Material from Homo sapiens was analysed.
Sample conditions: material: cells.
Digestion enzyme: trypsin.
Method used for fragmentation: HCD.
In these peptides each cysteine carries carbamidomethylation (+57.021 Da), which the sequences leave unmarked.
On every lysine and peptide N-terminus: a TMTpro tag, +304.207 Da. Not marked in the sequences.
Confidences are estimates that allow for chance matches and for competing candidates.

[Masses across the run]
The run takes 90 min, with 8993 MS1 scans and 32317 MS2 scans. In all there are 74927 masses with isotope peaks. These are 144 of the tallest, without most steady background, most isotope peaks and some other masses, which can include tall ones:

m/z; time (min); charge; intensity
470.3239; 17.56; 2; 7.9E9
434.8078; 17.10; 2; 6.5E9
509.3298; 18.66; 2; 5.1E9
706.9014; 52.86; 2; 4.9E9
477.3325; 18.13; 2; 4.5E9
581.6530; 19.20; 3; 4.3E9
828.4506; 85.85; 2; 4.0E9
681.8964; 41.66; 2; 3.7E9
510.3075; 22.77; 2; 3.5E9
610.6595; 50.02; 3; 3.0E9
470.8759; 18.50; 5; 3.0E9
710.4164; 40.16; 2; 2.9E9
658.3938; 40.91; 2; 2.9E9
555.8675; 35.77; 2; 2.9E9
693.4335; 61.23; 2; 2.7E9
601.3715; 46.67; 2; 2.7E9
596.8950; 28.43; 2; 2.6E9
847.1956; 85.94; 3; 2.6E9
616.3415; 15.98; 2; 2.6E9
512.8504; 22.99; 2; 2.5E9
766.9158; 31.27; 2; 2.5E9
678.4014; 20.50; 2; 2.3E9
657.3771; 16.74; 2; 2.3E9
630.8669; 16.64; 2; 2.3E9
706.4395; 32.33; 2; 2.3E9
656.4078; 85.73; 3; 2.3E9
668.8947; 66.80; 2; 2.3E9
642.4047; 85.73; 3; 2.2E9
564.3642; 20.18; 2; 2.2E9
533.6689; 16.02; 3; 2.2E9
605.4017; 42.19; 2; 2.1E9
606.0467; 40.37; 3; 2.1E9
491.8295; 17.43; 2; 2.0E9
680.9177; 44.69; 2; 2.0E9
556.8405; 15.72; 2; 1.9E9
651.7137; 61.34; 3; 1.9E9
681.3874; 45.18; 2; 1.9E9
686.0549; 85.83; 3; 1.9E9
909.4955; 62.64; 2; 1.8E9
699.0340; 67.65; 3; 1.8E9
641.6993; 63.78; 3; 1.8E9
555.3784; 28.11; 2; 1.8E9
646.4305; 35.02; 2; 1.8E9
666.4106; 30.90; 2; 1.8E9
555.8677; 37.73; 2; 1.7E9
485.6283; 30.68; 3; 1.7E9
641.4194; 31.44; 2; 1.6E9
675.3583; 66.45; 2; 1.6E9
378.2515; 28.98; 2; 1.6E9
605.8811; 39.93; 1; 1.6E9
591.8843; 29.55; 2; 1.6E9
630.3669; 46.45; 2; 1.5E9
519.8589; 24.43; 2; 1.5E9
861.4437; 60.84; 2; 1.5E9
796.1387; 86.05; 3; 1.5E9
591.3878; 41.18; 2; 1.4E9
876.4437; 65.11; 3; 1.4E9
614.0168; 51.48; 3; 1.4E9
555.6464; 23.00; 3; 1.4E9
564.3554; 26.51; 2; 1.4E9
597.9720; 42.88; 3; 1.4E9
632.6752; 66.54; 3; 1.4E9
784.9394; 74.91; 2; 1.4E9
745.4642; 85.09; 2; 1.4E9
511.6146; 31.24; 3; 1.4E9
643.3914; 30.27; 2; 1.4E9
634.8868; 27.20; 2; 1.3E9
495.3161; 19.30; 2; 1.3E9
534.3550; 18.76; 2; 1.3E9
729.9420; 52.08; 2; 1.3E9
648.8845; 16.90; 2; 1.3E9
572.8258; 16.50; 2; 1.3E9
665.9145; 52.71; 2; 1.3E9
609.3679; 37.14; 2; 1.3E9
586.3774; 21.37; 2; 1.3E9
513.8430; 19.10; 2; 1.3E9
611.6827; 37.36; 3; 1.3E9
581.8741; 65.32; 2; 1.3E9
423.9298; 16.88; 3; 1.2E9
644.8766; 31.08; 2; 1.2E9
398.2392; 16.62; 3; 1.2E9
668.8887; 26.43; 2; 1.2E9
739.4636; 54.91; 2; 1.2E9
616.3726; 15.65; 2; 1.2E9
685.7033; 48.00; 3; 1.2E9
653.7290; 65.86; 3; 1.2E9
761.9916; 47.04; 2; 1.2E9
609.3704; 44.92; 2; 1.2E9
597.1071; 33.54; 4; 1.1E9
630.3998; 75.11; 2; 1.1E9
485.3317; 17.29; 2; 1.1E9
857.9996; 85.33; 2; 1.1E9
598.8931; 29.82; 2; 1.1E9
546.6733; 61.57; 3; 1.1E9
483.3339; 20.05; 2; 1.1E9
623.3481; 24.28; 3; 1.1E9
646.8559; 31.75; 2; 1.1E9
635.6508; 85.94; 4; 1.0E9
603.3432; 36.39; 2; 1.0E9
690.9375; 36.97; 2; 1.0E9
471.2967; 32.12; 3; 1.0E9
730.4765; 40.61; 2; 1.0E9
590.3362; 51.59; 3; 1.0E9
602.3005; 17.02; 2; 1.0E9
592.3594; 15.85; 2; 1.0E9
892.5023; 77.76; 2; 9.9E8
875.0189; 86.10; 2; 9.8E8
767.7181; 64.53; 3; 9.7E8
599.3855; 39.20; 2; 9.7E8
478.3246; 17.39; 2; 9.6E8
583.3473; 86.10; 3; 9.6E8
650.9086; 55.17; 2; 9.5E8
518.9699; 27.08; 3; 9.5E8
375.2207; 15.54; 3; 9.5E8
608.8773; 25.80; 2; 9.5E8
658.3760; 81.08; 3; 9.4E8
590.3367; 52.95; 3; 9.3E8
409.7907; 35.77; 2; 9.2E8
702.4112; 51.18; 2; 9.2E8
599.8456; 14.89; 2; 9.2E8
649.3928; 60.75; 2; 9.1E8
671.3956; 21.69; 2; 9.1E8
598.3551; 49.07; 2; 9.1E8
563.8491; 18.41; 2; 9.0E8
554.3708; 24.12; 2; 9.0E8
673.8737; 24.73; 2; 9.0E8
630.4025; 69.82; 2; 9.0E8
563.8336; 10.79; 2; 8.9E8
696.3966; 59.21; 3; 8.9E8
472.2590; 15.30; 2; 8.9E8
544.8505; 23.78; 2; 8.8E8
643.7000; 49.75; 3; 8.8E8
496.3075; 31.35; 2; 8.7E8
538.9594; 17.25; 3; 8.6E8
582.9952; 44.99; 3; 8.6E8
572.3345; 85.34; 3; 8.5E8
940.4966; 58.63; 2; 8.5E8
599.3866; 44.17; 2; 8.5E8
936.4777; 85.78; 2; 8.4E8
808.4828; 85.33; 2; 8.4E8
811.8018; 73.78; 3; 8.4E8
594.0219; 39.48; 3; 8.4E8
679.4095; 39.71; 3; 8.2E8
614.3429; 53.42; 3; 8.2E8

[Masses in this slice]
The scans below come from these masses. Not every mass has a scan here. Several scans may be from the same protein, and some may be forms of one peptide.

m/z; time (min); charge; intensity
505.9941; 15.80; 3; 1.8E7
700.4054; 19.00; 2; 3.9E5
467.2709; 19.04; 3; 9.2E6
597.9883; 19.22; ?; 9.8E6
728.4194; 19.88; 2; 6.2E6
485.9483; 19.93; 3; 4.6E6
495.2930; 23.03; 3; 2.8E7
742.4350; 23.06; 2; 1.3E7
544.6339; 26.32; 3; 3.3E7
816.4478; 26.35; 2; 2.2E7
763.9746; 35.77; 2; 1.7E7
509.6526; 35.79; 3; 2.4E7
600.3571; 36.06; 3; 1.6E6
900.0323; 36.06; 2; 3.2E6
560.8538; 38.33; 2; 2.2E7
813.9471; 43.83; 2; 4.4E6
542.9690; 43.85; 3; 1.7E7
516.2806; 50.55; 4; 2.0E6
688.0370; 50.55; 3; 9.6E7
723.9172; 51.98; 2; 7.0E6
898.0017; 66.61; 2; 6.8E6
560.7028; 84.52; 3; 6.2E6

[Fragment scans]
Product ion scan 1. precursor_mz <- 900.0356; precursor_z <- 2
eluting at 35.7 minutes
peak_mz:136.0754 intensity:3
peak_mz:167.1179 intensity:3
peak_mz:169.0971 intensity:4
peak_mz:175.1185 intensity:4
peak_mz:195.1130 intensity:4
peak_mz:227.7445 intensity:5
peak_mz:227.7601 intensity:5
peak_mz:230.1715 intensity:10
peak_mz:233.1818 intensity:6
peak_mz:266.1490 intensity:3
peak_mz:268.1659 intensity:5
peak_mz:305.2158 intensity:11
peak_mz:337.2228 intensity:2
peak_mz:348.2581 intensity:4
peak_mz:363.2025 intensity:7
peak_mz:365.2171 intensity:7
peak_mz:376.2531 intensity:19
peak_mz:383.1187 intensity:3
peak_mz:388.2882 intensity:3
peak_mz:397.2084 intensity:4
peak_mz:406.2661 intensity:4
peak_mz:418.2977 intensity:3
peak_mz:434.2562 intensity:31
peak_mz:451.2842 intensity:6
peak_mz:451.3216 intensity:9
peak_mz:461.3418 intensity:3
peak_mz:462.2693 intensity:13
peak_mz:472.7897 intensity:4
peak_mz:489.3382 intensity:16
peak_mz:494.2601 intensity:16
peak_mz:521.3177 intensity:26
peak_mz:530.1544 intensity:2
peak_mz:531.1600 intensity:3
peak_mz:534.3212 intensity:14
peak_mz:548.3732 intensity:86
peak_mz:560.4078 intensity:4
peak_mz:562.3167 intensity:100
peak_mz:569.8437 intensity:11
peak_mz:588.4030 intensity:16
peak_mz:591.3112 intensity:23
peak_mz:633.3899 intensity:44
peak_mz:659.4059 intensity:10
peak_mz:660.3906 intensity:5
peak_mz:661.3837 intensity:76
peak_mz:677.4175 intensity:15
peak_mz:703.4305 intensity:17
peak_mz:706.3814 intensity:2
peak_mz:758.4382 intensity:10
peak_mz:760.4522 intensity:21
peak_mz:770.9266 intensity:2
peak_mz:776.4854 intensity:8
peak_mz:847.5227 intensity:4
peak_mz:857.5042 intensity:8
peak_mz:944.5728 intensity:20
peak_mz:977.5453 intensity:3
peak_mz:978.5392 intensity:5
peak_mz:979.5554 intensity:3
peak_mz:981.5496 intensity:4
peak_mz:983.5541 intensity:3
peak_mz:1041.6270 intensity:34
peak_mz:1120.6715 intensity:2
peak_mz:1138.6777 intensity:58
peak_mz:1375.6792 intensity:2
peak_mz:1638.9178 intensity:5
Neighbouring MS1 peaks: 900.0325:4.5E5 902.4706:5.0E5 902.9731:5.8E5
Call: EQVPPPAVEPK
Probability correct: 0.99
Source protein: Transmembrane protein 214 (TMEM214, Q6NUQ4)
Fragment matches: 167.12 internal PP-CO | 169.10 internal PA | 195.11 internal PP | 266.15 internal PPA | 268.17 internal PAV | 305.22 cleaved tag | 363.20 internal PPPA | 365.22 internal PPAV | 397.21 internal PAVE | 406.27 a_1 | 434.26 b_1 | 451.32 y_1 | 462.27 internal PPPAV | 472.79 y_6 2+ | 494.26 internal PPAVE | 521.32 y_7 2+ | 534.32 a_2 | 548.37 y_2 | 562.32 b_2 | 569.84 y_8 2+ | 591.31 internal PPPAVE | 633.39 a_3 | 659.41 y_3-H2O | 660.39 y_3-NH3 | 661.38 b_3 | 677.42 y_3 | 758.44 b_4 | 776.49 y_4 | 847.52 y_5 | 944.57 y_6 | 1041.63 y_7 | 1120.67 y_8-H2O | 1138.68 y_8

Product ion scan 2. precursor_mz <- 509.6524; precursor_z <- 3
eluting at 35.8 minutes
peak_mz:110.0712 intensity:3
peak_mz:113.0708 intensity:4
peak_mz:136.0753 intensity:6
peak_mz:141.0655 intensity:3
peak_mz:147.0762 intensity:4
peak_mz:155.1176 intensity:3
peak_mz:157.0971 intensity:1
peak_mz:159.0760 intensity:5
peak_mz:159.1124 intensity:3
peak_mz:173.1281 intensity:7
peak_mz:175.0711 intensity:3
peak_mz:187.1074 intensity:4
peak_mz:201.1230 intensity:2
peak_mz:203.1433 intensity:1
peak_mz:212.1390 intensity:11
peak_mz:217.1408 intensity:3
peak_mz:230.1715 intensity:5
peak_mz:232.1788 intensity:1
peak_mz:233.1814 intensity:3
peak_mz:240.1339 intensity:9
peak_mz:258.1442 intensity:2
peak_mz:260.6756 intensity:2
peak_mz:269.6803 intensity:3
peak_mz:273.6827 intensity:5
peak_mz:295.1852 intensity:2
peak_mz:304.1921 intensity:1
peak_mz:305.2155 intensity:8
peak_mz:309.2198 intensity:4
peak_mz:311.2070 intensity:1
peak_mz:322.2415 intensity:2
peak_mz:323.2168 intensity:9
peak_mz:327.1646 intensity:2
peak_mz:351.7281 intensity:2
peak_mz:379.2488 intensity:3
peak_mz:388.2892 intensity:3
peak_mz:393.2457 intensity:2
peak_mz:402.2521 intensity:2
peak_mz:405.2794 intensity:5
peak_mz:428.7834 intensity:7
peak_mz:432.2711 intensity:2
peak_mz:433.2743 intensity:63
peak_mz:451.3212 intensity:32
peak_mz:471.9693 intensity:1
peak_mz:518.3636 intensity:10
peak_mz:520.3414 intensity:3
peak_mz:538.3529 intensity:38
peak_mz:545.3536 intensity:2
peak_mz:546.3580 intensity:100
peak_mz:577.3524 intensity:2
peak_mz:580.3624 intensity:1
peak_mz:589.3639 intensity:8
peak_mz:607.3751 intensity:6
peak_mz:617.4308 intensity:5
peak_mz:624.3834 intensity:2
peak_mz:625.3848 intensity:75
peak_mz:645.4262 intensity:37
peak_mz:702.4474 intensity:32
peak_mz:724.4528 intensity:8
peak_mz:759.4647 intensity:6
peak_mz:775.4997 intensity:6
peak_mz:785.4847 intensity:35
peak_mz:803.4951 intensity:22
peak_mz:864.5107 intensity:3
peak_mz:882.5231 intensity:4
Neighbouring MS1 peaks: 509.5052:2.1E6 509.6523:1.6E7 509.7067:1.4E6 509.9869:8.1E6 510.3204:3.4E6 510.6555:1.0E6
Call: QLVGTVSSK
Probability correct: 0.99
Source protein: Nucleolar MIF4G domain-containing protein 1 (NOM1, Q5C9Z4)
Fragment matches: 141.07 internal GT-H2O | 147.08 internal SS-CO | 157.10 internal VG | 159.08 internal GT | 159.11 internal VS-CO | 173.13 internal TV-CO | 175.07 internal SS | 187.11 internal VS | 201.12 internal TV | 240.13 internal VGT-H2O | 258.14 internal VGT | 260.68 y_2-H2O 2+ | 269.68 y_2 2+ | 304.19 y_3-H2O 2+ | 305.22 cleaved tag | 405.28 a_1 | 433.27 b_1 | 451.32 y_1 | 518.36 a_2 | 520.34 y_2-H2O | 538.35 y_2 | 546.36 b_2 | 607.38 y_3-H2O | 617.43 a_3 | 625.38 y_3 | 645.43 b_3 | 702.45 b_4 | 724.45 y_4 | 775.50 a_5 | 785.48 b_5-H2O | 803.50 b_5 | 864.51 y_6-H2O | 882.52 y_6

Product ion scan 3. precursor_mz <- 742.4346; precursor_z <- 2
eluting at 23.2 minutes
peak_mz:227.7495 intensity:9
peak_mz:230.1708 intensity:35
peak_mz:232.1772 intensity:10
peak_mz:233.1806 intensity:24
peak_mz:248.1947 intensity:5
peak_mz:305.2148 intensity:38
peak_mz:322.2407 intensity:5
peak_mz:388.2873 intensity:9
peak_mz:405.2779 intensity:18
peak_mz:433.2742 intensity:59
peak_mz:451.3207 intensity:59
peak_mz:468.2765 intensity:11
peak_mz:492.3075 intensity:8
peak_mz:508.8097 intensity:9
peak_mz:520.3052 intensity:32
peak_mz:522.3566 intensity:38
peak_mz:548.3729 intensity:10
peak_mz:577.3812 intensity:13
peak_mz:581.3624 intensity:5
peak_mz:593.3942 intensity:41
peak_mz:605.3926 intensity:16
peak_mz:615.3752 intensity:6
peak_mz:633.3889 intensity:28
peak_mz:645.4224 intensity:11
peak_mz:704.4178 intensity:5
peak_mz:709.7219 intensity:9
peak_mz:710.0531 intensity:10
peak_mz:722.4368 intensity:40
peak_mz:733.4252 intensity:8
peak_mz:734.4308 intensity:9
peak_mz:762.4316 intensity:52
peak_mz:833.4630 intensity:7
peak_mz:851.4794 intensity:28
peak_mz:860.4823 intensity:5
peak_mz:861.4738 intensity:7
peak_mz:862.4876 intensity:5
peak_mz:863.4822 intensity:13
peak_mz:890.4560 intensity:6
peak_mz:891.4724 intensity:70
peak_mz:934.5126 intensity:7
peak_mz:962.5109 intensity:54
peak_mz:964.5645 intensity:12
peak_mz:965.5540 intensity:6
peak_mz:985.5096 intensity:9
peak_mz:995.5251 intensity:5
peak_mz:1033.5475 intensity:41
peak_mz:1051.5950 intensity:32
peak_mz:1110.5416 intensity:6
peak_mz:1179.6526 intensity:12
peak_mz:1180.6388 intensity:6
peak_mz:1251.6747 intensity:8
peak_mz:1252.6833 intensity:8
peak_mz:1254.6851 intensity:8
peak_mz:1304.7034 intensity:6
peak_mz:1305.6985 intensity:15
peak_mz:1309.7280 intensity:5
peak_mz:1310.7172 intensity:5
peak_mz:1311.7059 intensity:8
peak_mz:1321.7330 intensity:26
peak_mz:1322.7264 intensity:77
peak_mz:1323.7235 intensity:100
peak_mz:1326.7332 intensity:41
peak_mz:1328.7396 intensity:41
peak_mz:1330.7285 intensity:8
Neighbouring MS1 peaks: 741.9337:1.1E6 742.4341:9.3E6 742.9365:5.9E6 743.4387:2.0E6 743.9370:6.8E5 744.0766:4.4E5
Call: QSLEEAAK
Probability correct: 0.99
Source protein: Desmoplakin (DSP, P15924)
Fragment matches: 305.21 cleaved tag | 405.28 a_1 | 433.27 b_1 | 451.32 y_1 | 492.31 a_2 | 520.31 b_2 | 522.36 y_2 | 593.39 y_3 | 605.39 a_3 | 615.38 b_3-H2O | 633.39 b_3 | 722.44 y_4 | 733.43 p-H2O 2+ | 762.43 b_4 | 833.46 y_5-H2O | 851.48 y_5 | 863.48 a_5 | 891.47 b_5 | 934.51 a_6 | 962.51 b_6 | 964.56 y_6 | 1033.55 b_7 | 1051.60 y_7

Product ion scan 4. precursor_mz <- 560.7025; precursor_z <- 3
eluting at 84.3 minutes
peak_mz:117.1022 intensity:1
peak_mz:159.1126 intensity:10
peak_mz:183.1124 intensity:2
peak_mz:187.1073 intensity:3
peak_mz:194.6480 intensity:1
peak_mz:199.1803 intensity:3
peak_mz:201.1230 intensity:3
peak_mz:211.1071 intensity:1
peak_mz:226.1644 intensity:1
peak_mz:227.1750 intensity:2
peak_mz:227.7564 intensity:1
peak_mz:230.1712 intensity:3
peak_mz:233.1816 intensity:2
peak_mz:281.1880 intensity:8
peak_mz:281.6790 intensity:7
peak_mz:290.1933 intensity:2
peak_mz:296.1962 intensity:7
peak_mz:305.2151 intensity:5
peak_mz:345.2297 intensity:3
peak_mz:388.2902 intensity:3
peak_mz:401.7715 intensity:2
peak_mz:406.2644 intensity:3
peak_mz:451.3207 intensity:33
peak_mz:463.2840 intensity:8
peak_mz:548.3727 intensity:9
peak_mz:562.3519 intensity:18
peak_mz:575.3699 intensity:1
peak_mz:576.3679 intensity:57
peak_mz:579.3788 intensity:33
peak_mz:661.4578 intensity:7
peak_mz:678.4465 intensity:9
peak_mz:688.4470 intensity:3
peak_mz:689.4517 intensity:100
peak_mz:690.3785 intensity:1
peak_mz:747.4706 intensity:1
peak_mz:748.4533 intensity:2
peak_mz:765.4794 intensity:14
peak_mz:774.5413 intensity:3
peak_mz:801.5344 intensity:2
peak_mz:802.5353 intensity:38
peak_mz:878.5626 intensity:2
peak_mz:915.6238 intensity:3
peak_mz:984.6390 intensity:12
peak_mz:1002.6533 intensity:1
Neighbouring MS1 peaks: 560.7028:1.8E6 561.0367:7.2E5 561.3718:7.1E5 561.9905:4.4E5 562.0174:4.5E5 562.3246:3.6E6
Call: TGLLLLSVQK
Probability correct: 0.99
Source protein: Desmoplakin (DSP, P15924)
Fragment matches: 159.11 internal SV-CO | 183.11 internal LS-H2O | 187.11 internal SV | 199.18 internal LL-CO | 201.12 internal LS | 226.16 y_1 2+ | 227.18 internal LL | 281.68 y_2-NH3 2+ | 290.19 y_2 2+ | 305.22 cleaved tag | 406.26 b_1 | 451.32 y_1 | 463.28 b_2 | 548.37 a_3 | 562.35 y_2-NH3 | 576.37 b_3 | 579.38 y_2 | 661.46 a_4 | 678.45 y_3 | 689.45 b_4 | 747.47 y_4-H2O | 748.45 y_4-NH3 | 765.48 y_4 | 774.54 a_5 | 802.54 b_5 | 878.56 y_5 | 915.62 b_6 | 984.64 b_7-H2O | 1002.65 b_7

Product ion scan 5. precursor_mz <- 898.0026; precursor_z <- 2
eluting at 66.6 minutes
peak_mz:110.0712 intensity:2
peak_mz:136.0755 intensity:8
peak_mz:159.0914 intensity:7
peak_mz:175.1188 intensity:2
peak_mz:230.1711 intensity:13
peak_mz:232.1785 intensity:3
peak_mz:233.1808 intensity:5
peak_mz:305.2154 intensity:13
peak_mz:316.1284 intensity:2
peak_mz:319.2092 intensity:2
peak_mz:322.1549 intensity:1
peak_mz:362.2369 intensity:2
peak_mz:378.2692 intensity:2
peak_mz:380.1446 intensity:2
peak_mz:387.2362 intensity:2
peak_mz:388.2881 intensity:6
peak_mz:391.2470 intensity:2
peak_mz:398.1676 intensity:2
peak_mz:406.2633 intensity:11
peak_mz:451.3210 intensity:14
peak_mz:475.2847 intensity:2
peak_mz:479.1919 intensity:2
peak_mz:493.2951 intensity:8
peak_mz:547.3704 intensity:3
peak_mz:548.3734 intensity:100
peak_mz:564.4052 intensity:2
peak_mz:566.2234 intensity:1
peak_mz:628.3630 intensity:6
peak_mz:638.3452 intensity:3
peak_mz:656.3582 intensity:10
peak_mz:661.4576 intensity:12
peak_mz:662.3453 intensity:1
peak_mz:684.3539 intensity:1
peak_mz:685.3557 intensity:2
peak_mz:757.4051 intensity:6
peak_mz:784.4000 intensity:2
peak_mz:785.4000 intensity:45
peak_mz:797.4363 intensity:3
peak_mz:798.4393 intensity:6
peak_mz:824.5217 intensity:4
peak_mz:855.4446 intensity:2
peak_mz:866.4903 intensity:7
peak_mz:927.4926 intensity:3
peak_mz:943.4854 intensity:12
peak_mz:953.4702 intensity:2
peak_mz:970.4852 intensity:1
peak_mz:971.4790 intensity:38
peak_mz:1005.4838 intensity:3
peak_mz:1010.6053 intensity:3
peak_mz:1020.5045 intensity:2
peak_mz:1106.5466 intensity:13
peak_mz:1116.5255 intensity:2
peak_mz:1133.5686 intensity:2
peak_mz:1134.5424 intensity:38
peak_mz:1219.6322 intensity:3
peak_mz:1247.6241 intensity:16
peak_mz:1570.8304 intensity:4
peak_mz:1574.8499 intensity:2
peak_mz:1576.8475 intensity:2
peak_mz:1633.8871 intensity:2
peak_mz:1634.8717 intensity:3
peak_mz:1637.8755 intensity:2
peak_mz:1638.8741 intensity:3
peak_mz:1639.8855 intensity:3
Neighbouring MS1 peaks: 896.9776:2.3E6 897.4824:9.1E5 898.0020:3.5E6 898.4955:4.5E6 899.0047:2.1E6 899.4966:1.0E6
Call: TSYEWYIPK
Probability correct: 0.99
Source protein: Trafficking protein particle complex subunit 11 (TRAPPC11, Q7Z392)
Fragment matches: 136.08 immonium Y | 159.09 immonium W | 305.22 cleaved tag | 316.13 internal EW | 378.27 a_1 | 380.14 internal SYE | 406.26 b_1 | 451.32 y_1 | 475.28 b_2-H2O | 479.19 internal YEW | 493.30 b_2 | 548.37 y_2 | 566.22 internal SYEW | 628.36 a_3 | 638.35 b_3-H2O | 656.36 b_3 | 661.46 y_3 | 757.41 a_4 | 785.40 b_4 | 824.52 y_4 | 943.49 a_5 | 953.47 b_5-H2O | 971.48 b_5 | 1010.61 y_5 | 1106.55 a_6 | 1116.53 b_6-H2O | 1134.54 b_6 | 1219.63 a_7 | 1247.62 b_7

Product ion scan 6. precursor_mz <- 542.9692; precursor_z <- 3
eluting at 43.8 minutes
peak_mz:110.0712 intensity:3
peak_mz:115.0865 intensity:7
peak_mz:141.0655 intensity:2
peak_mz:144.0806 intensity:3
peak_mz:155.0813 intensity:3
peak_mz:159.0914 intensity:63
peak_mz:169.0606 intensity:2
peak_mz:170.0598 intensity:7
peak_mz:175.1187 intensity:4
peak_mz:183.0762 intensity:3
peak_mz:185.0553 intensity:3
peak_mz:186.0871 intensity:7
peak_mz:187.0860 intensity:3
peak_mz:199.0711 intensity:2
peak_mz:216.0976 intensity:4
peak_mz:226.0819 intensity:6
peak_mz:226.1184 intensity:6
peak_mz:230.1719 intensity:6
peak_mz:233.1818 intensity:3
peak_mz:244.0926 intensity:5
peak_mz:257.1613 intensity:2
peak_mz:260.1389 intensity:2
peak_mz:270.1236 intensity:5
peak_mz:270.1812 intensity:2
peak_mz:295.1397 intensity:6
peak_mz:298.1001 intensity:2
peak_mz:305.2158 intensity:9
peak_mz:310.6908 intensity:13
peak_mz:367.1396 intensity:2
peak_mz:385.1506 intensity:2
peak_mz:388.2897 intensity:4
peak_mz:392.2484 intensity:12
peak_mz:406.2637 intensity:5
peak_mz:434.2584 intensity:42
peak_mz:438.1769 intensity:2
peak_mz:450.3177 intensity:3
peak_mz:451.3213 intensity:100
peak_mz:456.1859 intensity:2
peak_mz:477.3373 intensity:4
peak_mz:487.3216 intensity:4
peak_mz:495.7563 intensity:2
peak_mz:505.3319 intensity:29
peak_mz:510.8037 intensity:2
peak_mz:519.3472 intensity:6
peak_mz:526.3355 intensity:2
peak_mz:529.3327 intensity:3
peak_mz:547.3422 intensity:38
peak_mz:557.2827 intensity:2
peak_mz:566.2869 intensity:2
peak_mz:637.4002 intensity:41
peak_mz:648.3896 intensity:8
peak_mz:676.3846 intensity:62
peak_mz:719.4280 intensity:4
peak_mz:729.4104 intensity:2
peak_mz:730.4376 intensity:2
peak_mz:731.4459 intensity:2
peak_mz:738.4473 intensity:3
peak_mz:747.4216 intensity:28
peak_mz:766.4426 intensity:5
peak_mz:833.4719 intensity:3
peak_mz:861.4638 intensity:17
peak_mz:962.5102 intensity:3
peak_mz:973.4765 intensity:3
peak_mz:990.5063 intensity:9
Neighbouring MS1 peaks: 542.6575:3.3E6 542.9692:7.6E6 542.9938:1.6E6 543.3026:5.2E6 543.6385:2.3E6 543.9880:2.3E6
Call: EIEANEWK
Probability correct: 0.99
Source protein: Transforming acidic coiled-coil-containing protein 1 (TACC1, O75410)
Fragment matches: 159.09 immonium W | 186.09 internal AN | 216.10 internal NE-CO | 226.08 internal NE-H2O | 244.09 internal NE | 305.22 cleaved tag | 310.69 y_2-NH3 2+ | 406.26 a_1 | 434.26 b_1 | 451.32 y_1 | 519.35 a_2 | 529.33 b_2-H2O | 547.34 b_2 | 637.40 y_2 | 648.39 a_3 | 676.38 b_3 | 719.43 a_4 | 729.41 b_4-H2O | 747.42 b_4 | 766.44 y_3 | 833.47 a_5 | 861.46 b_5 | 962.51 a_6 | 973.48 b_6-NH3 | 990.51 b_6

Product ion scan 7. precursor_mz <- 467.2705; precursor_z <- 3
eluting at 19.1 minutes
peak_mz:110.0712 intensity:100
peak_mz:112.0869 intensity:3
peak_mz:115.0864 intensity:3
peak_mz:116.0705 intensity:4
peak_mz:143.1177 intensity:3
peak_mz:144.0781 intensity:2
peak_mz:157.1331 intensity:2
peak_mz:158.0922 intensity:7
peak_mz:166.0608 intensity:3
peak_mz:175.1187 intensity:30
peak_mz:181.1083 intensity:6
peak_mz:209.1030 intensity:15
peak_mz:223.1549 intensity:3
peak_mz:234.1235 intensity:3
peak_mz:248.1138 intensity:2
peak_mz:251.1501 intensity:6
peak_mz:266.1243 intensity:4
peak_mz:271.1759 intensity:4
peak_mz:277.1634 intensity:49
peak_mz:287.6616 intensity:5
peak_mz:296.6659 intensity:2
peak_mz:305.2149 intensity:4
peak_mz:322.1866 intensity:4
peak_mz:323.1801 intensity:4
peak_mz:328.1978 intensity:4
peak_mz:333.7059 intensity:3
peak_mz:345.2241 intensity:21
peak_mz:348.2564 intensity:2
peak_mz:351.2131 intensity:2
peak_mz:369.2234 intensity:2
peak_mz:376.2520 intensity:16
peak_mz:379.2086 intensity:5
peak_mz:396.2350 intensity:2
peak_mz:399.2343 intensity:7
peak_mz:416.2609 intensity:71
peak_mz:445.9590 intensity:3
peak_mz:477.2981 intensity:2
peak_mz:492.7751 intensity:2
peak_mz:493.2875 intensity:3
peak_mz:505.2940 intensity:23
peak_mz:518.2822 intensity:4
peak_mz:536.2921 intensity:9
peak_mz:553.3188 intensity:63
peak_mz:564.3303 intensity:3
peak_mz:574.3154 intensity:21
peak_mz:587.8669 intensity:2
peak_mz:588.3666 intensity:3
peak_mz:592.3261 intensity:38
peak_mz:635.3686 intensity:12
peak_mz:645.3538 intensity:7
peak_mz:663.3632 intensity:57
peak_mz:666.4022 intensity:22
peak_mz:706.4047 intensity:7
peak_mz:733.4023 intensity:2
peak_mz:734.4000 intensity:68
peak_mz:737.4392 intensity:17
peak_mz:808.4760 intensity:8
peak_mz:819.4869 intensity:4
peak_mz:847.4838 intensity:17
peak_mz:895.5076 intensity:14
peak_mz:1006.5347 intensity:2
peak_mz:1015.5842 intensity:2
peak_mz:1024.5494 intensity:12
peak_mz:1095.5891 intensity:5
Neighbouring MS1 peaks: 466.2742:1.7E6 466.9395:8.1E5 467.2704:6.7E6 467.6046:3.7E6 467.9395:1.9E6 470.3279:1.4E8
Call: AESAALHAGLR
Probability correct: 0.99
Source protein: Transforming acidic coiled-coil-containing protein 1 (TACC1, O75410)
Fragment matches: 110.07 immonium H | 112.09 immonium R-NH3 | 158.09 y_1-NH3 | 175.12 y_1 | 181.11 internal HA-CO | 209.10 internal HA | 223.15 internal LH-CO | 251.15 internal LH | 266.12 internal HAG | 271.18 y_2-NH3 | 277.16 y_5 2+ | 305.21 cleaved tag | 322.19 internal ALH | 328.20 y_3-NH3 | 333.71 y_6 2+ | 345.22 y_3 | 348.26 a_1 | 369.22 y_7 2+ | 376.25 b_1 | 379.21 internal LHAG | 399.23 y_4-NH3 | 416.26 y_4 | 477.30 a_2 | 492.78 b_7 2+ | 505.29 b_2 | 536.29 y_5-NH3 | 553.32 y_5 | 564.33 a_3 | 574.32 b_3-H2O | 592.33 b_3 | 635.37 a_4 | 645.35 b_4-H2O | 663.36 b_4 | 666.40 y_6 | 706.40 a_5 | 734.40 b_5 | 737.44 y_7 | 808.48 y_8 | 819.49 a_6 | 847.48 b_6 | 895.51 y_9 | 1006.53 y_10-H2O | 1024.55 y_10

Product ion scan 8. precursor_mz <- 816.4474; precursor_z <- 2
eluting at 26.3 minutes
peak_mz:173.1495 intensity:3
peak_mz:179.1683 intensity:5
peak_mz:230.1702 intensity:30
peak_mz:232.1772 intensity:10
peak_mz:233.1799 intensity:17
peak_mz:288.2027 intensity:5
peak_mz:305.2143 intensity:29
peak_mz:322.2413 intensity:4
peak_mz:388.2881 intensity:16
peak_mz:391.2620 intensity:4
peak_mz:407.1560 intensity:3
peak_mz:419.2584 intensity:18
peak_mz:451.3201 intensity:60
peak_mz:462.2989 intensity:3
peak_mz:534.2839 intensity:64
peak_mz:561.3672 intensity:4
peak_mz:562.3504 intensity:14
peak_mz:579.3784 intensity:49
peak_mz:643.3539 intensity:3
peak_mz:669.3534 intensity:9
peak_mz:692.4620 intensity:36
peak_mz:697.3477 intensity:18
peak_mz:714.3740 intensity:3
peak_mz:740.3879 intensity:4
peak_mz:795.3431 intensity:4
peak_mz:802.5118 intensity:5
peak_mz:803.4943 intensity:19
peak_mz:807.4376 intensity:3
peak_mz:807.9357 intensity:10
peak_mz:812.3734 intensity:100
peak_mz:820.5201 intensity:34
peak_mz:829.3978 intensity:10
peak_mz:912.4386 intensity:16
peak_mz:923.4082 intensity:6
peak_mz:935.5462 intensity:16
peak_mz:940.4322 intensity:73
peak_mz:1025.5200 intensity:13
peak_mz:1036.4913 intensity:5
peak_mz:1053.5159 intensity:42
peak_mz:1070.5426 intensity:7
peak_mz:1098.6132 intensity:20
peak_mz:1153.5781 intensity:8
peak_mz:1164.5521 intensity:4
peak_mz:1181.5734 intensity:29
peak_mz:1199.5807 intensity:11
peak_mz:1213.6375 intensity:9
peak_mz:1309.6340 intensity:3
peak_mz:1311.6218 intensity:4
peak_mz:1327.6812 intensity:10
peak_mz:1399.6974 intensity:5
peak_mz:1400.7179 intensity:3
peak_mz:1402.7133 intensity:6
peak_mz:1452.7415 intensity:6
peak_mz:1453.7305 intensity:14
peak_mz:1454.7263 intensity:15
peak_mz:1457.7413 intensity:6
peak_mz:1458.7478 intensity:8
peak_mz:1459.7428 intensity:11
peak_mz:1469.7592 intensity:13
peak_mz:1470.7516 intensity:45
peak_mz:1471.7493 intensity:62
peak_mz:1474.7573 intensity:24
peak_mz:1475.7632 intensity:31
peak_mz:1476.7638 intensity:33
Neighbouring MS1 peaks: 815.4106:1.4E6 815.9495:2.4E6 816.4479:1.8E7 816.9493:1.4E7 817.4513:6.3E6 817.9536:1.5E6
Call: NDYDQLQK
Probability correct: 0.99
Source protein: Desmoplakin (DSP, P15924)
Fragment matches: 305.21 cleaved tag | 391.26 a_1 | 407.16 internal YDQ | 419.26 b_1 | 451.32 y_1 | 534.28 b_2 | 561.37 y_2-H2O | 562.35 y_2-NH3 | 579.38 y_2 | 669.35 a_3 | 692.46 y_3 | 697.35 b_3 | 795.34 b_4-NH3 | 802.51 y_4-H2O | 803.49 y_4-NH3 | 807.44 p-H2O 2+ | 807.94 p-NH3 2+ | 812.37 b_4 | 820.52 y_4 | 912.44 a_5 | 923.41 b_5-NH3 | 935.55 y_5 | 940.43 b_5 | 1025.52 a_6 | 1036.49 b_6-NH3 | 1053.52 b_6 | 1098.61 y_6 | 1153.58 a_7 | 1164.55 b_7-NH3 | 1181.57 b_7 | 1213.64 y_7

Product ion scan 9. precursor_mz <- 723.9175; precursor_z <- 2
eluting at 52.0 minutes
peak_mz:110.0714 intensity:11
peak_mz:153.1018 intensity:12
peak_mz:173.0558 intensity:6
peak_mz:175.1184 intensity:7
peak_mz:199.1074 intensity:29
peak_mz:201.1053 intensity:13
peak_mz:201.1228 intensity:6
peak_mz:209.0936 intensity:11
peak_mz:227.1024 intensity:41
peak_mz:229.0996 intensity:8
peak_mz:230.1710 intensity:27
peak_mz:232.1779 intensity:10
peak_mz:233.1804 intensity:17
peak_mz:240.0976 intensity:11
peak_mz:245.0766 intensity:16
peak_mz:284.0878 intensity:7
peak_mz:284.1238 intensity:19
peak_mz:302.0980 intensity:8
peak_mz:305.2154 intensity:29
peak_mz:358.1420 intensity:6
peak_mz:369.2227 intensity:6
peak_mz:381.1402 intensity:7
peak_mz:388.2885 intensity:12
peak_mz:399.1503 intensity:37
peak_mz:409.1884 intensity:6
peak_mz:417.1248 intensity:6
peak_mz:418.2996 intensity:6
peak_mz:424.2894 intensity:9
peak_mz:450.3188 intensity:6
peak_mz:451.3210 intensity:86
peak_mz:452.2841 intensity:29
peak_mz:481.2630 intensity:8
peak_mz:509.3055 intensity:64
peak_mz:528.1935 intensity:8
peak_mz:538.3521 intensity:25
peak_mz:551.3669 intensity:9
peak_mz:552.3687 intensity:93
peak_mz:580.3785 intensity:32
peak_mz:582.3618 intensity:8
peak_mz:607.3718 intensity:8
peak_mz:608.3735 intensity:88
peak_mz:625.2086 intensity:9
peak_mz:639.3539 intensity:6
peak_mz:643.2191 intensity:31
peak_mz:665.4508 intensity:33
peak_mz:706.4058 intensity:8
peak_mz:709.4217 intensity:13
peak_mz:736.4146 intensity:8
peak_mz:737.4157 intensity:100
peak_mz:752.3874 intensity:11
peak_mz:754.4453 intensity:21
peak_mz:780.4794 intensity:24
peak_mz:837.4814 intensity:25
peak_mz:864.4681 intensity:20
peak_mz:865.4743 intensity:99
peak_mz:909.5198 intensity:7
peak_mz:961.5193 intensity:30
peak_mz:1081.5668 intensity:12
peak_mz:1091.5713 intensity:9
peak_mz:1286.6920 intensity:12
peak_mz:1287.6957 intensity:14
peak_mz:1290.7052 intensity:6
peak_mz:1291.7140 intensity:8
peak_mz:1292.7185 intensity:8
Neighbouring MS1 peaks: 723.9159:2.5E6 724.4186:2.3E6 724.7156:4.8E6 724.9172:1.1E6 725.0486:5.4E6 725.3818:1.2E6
Call: GFENIMK
Probability correct: 0.85
Source protein: Transmembrane protein 214 (TMEM214, Q6NUQ4)
Fragment matches: 305.22 cleaved tag | 451.32 y_1 | 509.31 b_2 | 582.36 y_2 | 752.39 b_4 | 837.48 a_5 | 865.47 b_5
Apparently also in the isolation window: FGVEQPEGDEDLTK (3+, m/z 724.72): 552.37 y_2 | 608.37 b_3 | 665.45 y_3 | 737.42 b_4 | 780.48 y_4 | 909.52 y_5 | 1081.57 y_7 | 1091.57 b_7

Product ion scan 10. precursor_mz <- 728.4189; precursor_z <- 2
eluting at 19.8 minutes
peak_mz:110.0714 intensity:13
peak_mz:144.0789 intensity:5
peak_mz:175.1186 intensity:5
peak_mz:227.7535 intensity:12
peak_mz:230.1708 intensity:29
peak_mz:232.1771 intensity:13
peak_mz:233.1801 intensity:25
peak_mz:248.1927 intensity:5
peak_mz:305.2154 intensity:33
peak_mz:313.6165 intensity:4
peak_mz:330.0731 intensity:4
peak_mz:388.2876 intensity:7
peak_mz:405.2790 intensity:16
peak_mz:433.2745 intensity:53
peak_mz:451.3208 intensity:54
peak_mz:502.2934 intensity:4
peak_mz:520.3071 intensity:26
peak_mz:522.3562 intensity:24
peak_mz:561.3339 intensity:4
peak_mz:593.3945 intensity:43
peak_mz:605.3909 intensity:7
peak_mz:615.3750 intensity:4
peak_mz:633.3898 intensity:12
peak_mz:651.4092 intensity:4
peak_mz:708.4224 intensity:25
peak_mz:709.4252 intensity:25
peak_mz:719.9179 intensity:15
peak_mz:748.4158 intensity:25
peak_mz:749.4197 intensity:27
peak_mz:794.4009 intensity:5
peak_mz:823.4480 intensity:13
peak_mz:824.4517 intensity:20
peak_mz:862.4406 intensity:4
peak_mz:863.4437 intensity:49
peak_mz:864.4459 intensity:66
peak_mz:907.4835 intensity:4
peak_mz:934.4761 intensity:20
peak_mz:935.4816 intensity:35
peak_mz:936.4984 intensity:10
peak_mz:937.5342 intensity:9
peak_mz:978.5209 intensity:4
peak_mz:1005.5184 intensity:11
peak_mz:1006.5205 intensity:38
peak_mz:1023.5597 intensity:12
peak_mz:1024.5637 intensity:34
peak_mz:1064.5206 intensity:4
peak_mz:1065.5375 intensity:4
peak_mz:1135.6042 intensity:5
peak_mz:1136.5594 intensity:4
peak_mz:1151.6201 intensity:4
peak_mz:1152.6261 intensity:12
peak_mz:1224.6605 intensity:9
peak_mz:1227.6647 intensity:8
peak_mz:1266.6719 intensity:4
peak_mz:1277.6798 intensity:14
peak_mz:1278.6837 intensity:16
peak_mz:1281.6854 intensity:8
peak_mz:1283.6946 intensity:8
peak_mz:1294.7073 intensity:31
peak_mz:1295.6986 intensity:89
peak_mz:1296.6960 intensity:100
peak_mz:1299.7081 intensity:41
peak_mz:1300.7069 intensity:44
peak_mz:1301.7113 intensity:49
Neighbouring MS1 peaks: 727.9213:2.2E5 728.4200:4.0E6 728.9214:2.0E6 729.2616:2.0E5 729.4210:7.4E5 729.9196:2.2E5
Call: QSLDDAAK
Probability correct: 0.99
Source protein: Desmoplakin (DSP, P15924)
Fragment matches: 305.22 cleaved tag | 405.28 a_1 | 433.27 b_1 | 451.32 y_1 | 502.29 b_2-H2O | 520.31 b_2 | 522.36 y_2 | 593.39 y_3 | 605.39 a_3 | 615.38 b_3-H2O | 633.39 b_3 | 708.42 y_4 | 748.42 b_4 | 823.45 y_5 | 863.44 b_5 | 934.48 b_6 | 1005.52 b_7 | 1023.56 y_7

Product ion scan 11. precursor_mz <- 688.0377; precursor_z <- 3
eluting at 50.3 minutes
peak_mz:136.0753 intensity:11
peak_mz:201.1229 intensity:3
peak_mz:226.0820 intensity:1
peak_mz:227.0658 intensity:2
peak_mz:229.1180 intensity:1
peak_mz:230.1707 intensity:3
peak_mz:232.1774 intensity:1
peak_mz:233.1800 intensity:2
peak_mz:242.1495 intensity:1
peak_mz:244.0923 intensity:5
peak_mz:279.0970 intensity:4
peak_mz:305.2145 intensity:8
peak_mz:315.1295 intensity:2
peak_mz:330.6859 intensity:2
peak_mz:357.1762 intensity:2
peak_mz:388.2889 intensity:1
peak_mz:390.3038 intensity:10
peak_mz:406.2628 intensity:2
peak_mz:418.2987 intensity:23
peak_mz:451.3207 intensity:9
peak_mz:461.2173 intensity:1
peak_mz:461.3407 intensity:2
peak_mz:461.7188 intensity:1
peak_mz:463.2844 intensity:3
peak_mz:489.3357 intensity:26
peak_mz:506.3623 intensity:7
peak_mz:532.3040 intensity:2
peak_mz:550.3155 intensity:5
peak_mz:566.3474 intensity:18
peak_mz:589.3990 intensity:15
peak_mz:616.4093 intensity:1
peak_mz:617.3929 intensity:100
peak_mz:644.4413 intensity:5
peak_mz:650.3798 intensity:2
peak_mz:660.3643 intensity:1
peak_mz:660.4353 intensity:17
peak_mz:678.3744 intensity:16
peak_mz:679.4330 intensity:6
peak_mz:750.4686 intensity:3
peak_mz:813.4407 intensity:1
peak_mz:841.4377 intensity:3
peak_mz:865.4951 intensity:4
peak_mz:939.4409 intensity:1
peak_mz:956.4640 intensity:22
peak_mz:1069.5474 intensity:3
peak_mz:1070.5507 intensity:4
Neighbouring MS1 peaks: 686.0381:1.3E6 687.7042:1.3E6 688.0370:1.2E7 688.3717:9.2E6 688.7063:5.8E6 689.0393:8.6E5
Call: TGSQYDIQDAIDK
Probability correct: 0.99
Source protein: Desmoplakin (DSP, P15924)
Fragment matches: 136.08 immonium Y | 305.21 cleaved tag | 315.13 internal QDA | 357.18 internal DIQ | 406.26 b_1 | 451.32 y_1 | 463.28 b_2 | 532.30 b_3-H2O | 550.32 b_3 | 566.35 y_2 | 650.38 a_4 | 660.36 b_4-H2O | 678.37 b_4 | 679.43 y_3 | 750.47 y_4 | 813.44 a_5 | 841.44 b_5 | 865.50 y_5 | 939.44 b_6-NH3 | 956.46 b_6 | 1069.55 b_7 | 1070.55 b_7 13C

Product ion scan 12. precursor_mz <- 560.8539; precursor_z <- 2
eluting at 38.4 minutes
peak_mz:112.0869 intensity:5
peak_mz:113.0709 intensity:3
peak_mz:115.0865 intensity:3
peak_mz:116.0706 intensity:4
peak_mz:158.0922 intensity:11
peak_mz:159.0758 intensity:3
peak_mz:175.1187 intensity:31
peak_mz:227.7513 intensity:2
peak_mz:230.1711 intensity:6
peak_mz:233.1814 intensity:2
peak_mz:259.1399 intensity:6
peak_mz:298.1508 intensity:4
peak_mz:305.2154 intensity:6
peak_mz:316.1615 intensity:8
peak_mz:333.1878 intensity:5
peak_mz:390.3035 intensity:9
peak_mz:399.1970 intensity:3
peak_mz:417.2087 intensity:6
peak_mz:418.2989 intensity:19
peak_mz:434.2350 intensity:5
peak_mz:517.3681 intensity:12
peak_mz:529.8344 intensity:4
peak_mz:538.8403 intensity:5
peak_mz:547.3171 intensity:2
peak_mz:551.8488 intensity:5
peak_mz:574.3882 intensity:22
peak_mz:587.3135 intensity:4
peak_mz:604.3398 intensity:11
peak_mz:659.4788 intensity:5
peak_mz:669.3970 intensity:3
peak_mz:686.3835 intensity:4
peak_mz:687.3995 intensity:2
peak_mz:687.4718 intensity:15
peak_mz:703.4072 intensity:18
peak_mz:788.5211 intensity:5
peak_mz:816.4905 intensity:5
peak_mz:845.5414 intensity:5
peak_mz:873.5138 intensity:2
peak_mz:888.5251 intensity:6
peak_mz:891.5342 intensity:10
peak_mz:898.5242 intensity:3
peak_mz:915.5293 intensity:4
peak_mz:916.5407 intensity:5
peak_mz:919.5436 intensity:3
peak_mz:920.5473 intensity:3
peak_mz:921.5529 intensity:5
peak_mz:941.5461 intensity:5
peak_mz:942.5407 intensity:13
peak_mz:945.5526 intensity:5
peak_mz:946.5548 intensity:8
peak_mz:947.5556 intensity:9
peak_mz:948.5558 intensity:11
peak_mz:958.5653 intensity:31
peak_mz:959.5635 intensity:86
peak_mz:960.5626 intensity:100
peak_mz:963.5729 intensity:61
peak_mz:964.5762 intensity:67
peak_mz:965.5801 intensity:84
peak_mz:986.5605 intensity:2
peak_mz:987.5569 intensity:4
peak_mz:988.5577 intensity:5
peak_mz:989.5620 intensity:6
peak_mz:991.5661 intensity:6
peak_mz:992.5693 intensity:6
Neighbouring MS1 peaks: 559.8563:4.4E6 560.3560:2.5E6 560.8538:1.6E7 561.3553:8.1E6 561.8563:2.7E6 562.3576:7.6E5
Call: LVGLTGTR
Probability correct: 0.99
Source protein: Protein SCO1 homolog, mitochondrial (SCO1, O75880)
Fragment matches: 112.09 immonium R-NH3 | 158.09 y_1-NH3 | 175.12 y_1 | 259.14 y_2-NH3 | 305.22 cleaved tag | 316.16 y_3-NH3 | 333.19 y_3 | 390.30 a_1 | 417.21 y_4-NH3 | 418.30 b_1 | 434.24 y_4 | 517.37 b_2 | 547.32 y_5 | 551.85 p-H2O 2+ | 574.39 b_3 | 587.31 y_6-NH3 | 604.34 y_6 | 659.48 a_4 | 686.38 y_7-NH3 | 687.47 b_4 | 703.41 y_7 | 788.52 b_5 | 845.54 b_6

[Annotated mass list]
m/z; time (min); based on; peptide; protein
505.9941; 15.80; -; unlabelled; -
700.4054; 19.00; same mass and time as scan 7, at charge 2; AESAALHAGLR; TACC1
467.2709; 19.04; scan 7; AESAALHAGLR; TACC1
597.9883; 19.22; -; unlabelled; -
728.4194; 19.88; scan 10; QSLDDAAK; DSP
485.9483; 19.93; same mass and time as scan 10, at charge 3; QSLDDAAK; DSP
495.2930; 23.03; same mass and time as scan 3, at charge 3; QSLEEAAK; DSP
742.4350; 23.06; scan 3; QSLEEAAK; DSP
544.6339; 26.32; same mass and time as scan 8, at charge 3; NDYDQLQK; DSP
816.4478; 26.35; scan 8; NDYDQLQK; DSP
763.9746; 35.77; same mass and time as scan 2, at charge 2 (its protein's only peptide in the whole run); QLVGTVSSK; NOM1 (rests on one peptide)
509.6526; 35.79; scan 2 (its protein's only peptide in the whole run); QLVGTVSSK; NOM1 (rests on one peptide)
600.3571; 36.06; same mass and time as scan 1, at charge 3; EQVPPPAVEPK; TMEM214
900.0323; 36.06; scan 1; EQVPPPAVEPK; TMEM214
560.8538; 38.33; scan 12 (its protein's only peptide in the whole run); LVGLTGTR; SCO1 (rests on one peptide)
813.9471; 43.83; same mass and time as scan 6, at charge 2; EIEANEWK; TACC1
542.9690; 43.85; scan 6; EIEANEWK; TACC1
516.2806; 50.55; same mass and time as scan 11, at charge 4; TGSQYDIQDAIDK; DSP
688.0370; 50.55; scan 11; TGSQYDIQDAIDK; DSP
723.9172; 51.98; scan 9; GFENIMK; TMEM214
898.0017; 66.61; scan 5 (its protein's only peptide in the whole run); TSYEWYIPK; TRAPPC11 (rests on one peptide)
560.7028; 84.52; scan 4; TGLLLLSVQK; DSP

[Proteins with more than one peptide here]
- Scans 1 and 9: 2 peptides of Transmembrane protein 214 (TMEM214, Q6NUQ4). These scans cover residues 63-69 and 74-84 of its 689 residues.
- Scans 3, 4, 8, 10 and 11: 5 peptides of Desmoplakin (DSP, P15924). These scans cover residues 1137-1144, 1311-1318, 1467-1474, 2196-2205 and 2524-2536 of its 2871 residues.
- Scans 6 and 7: 2 peptides of Transforming acidic coiled-coil-containing protein 1 (TACC1, O75410). These scans cover residues 618-625 and 757-767 of its 805 residues.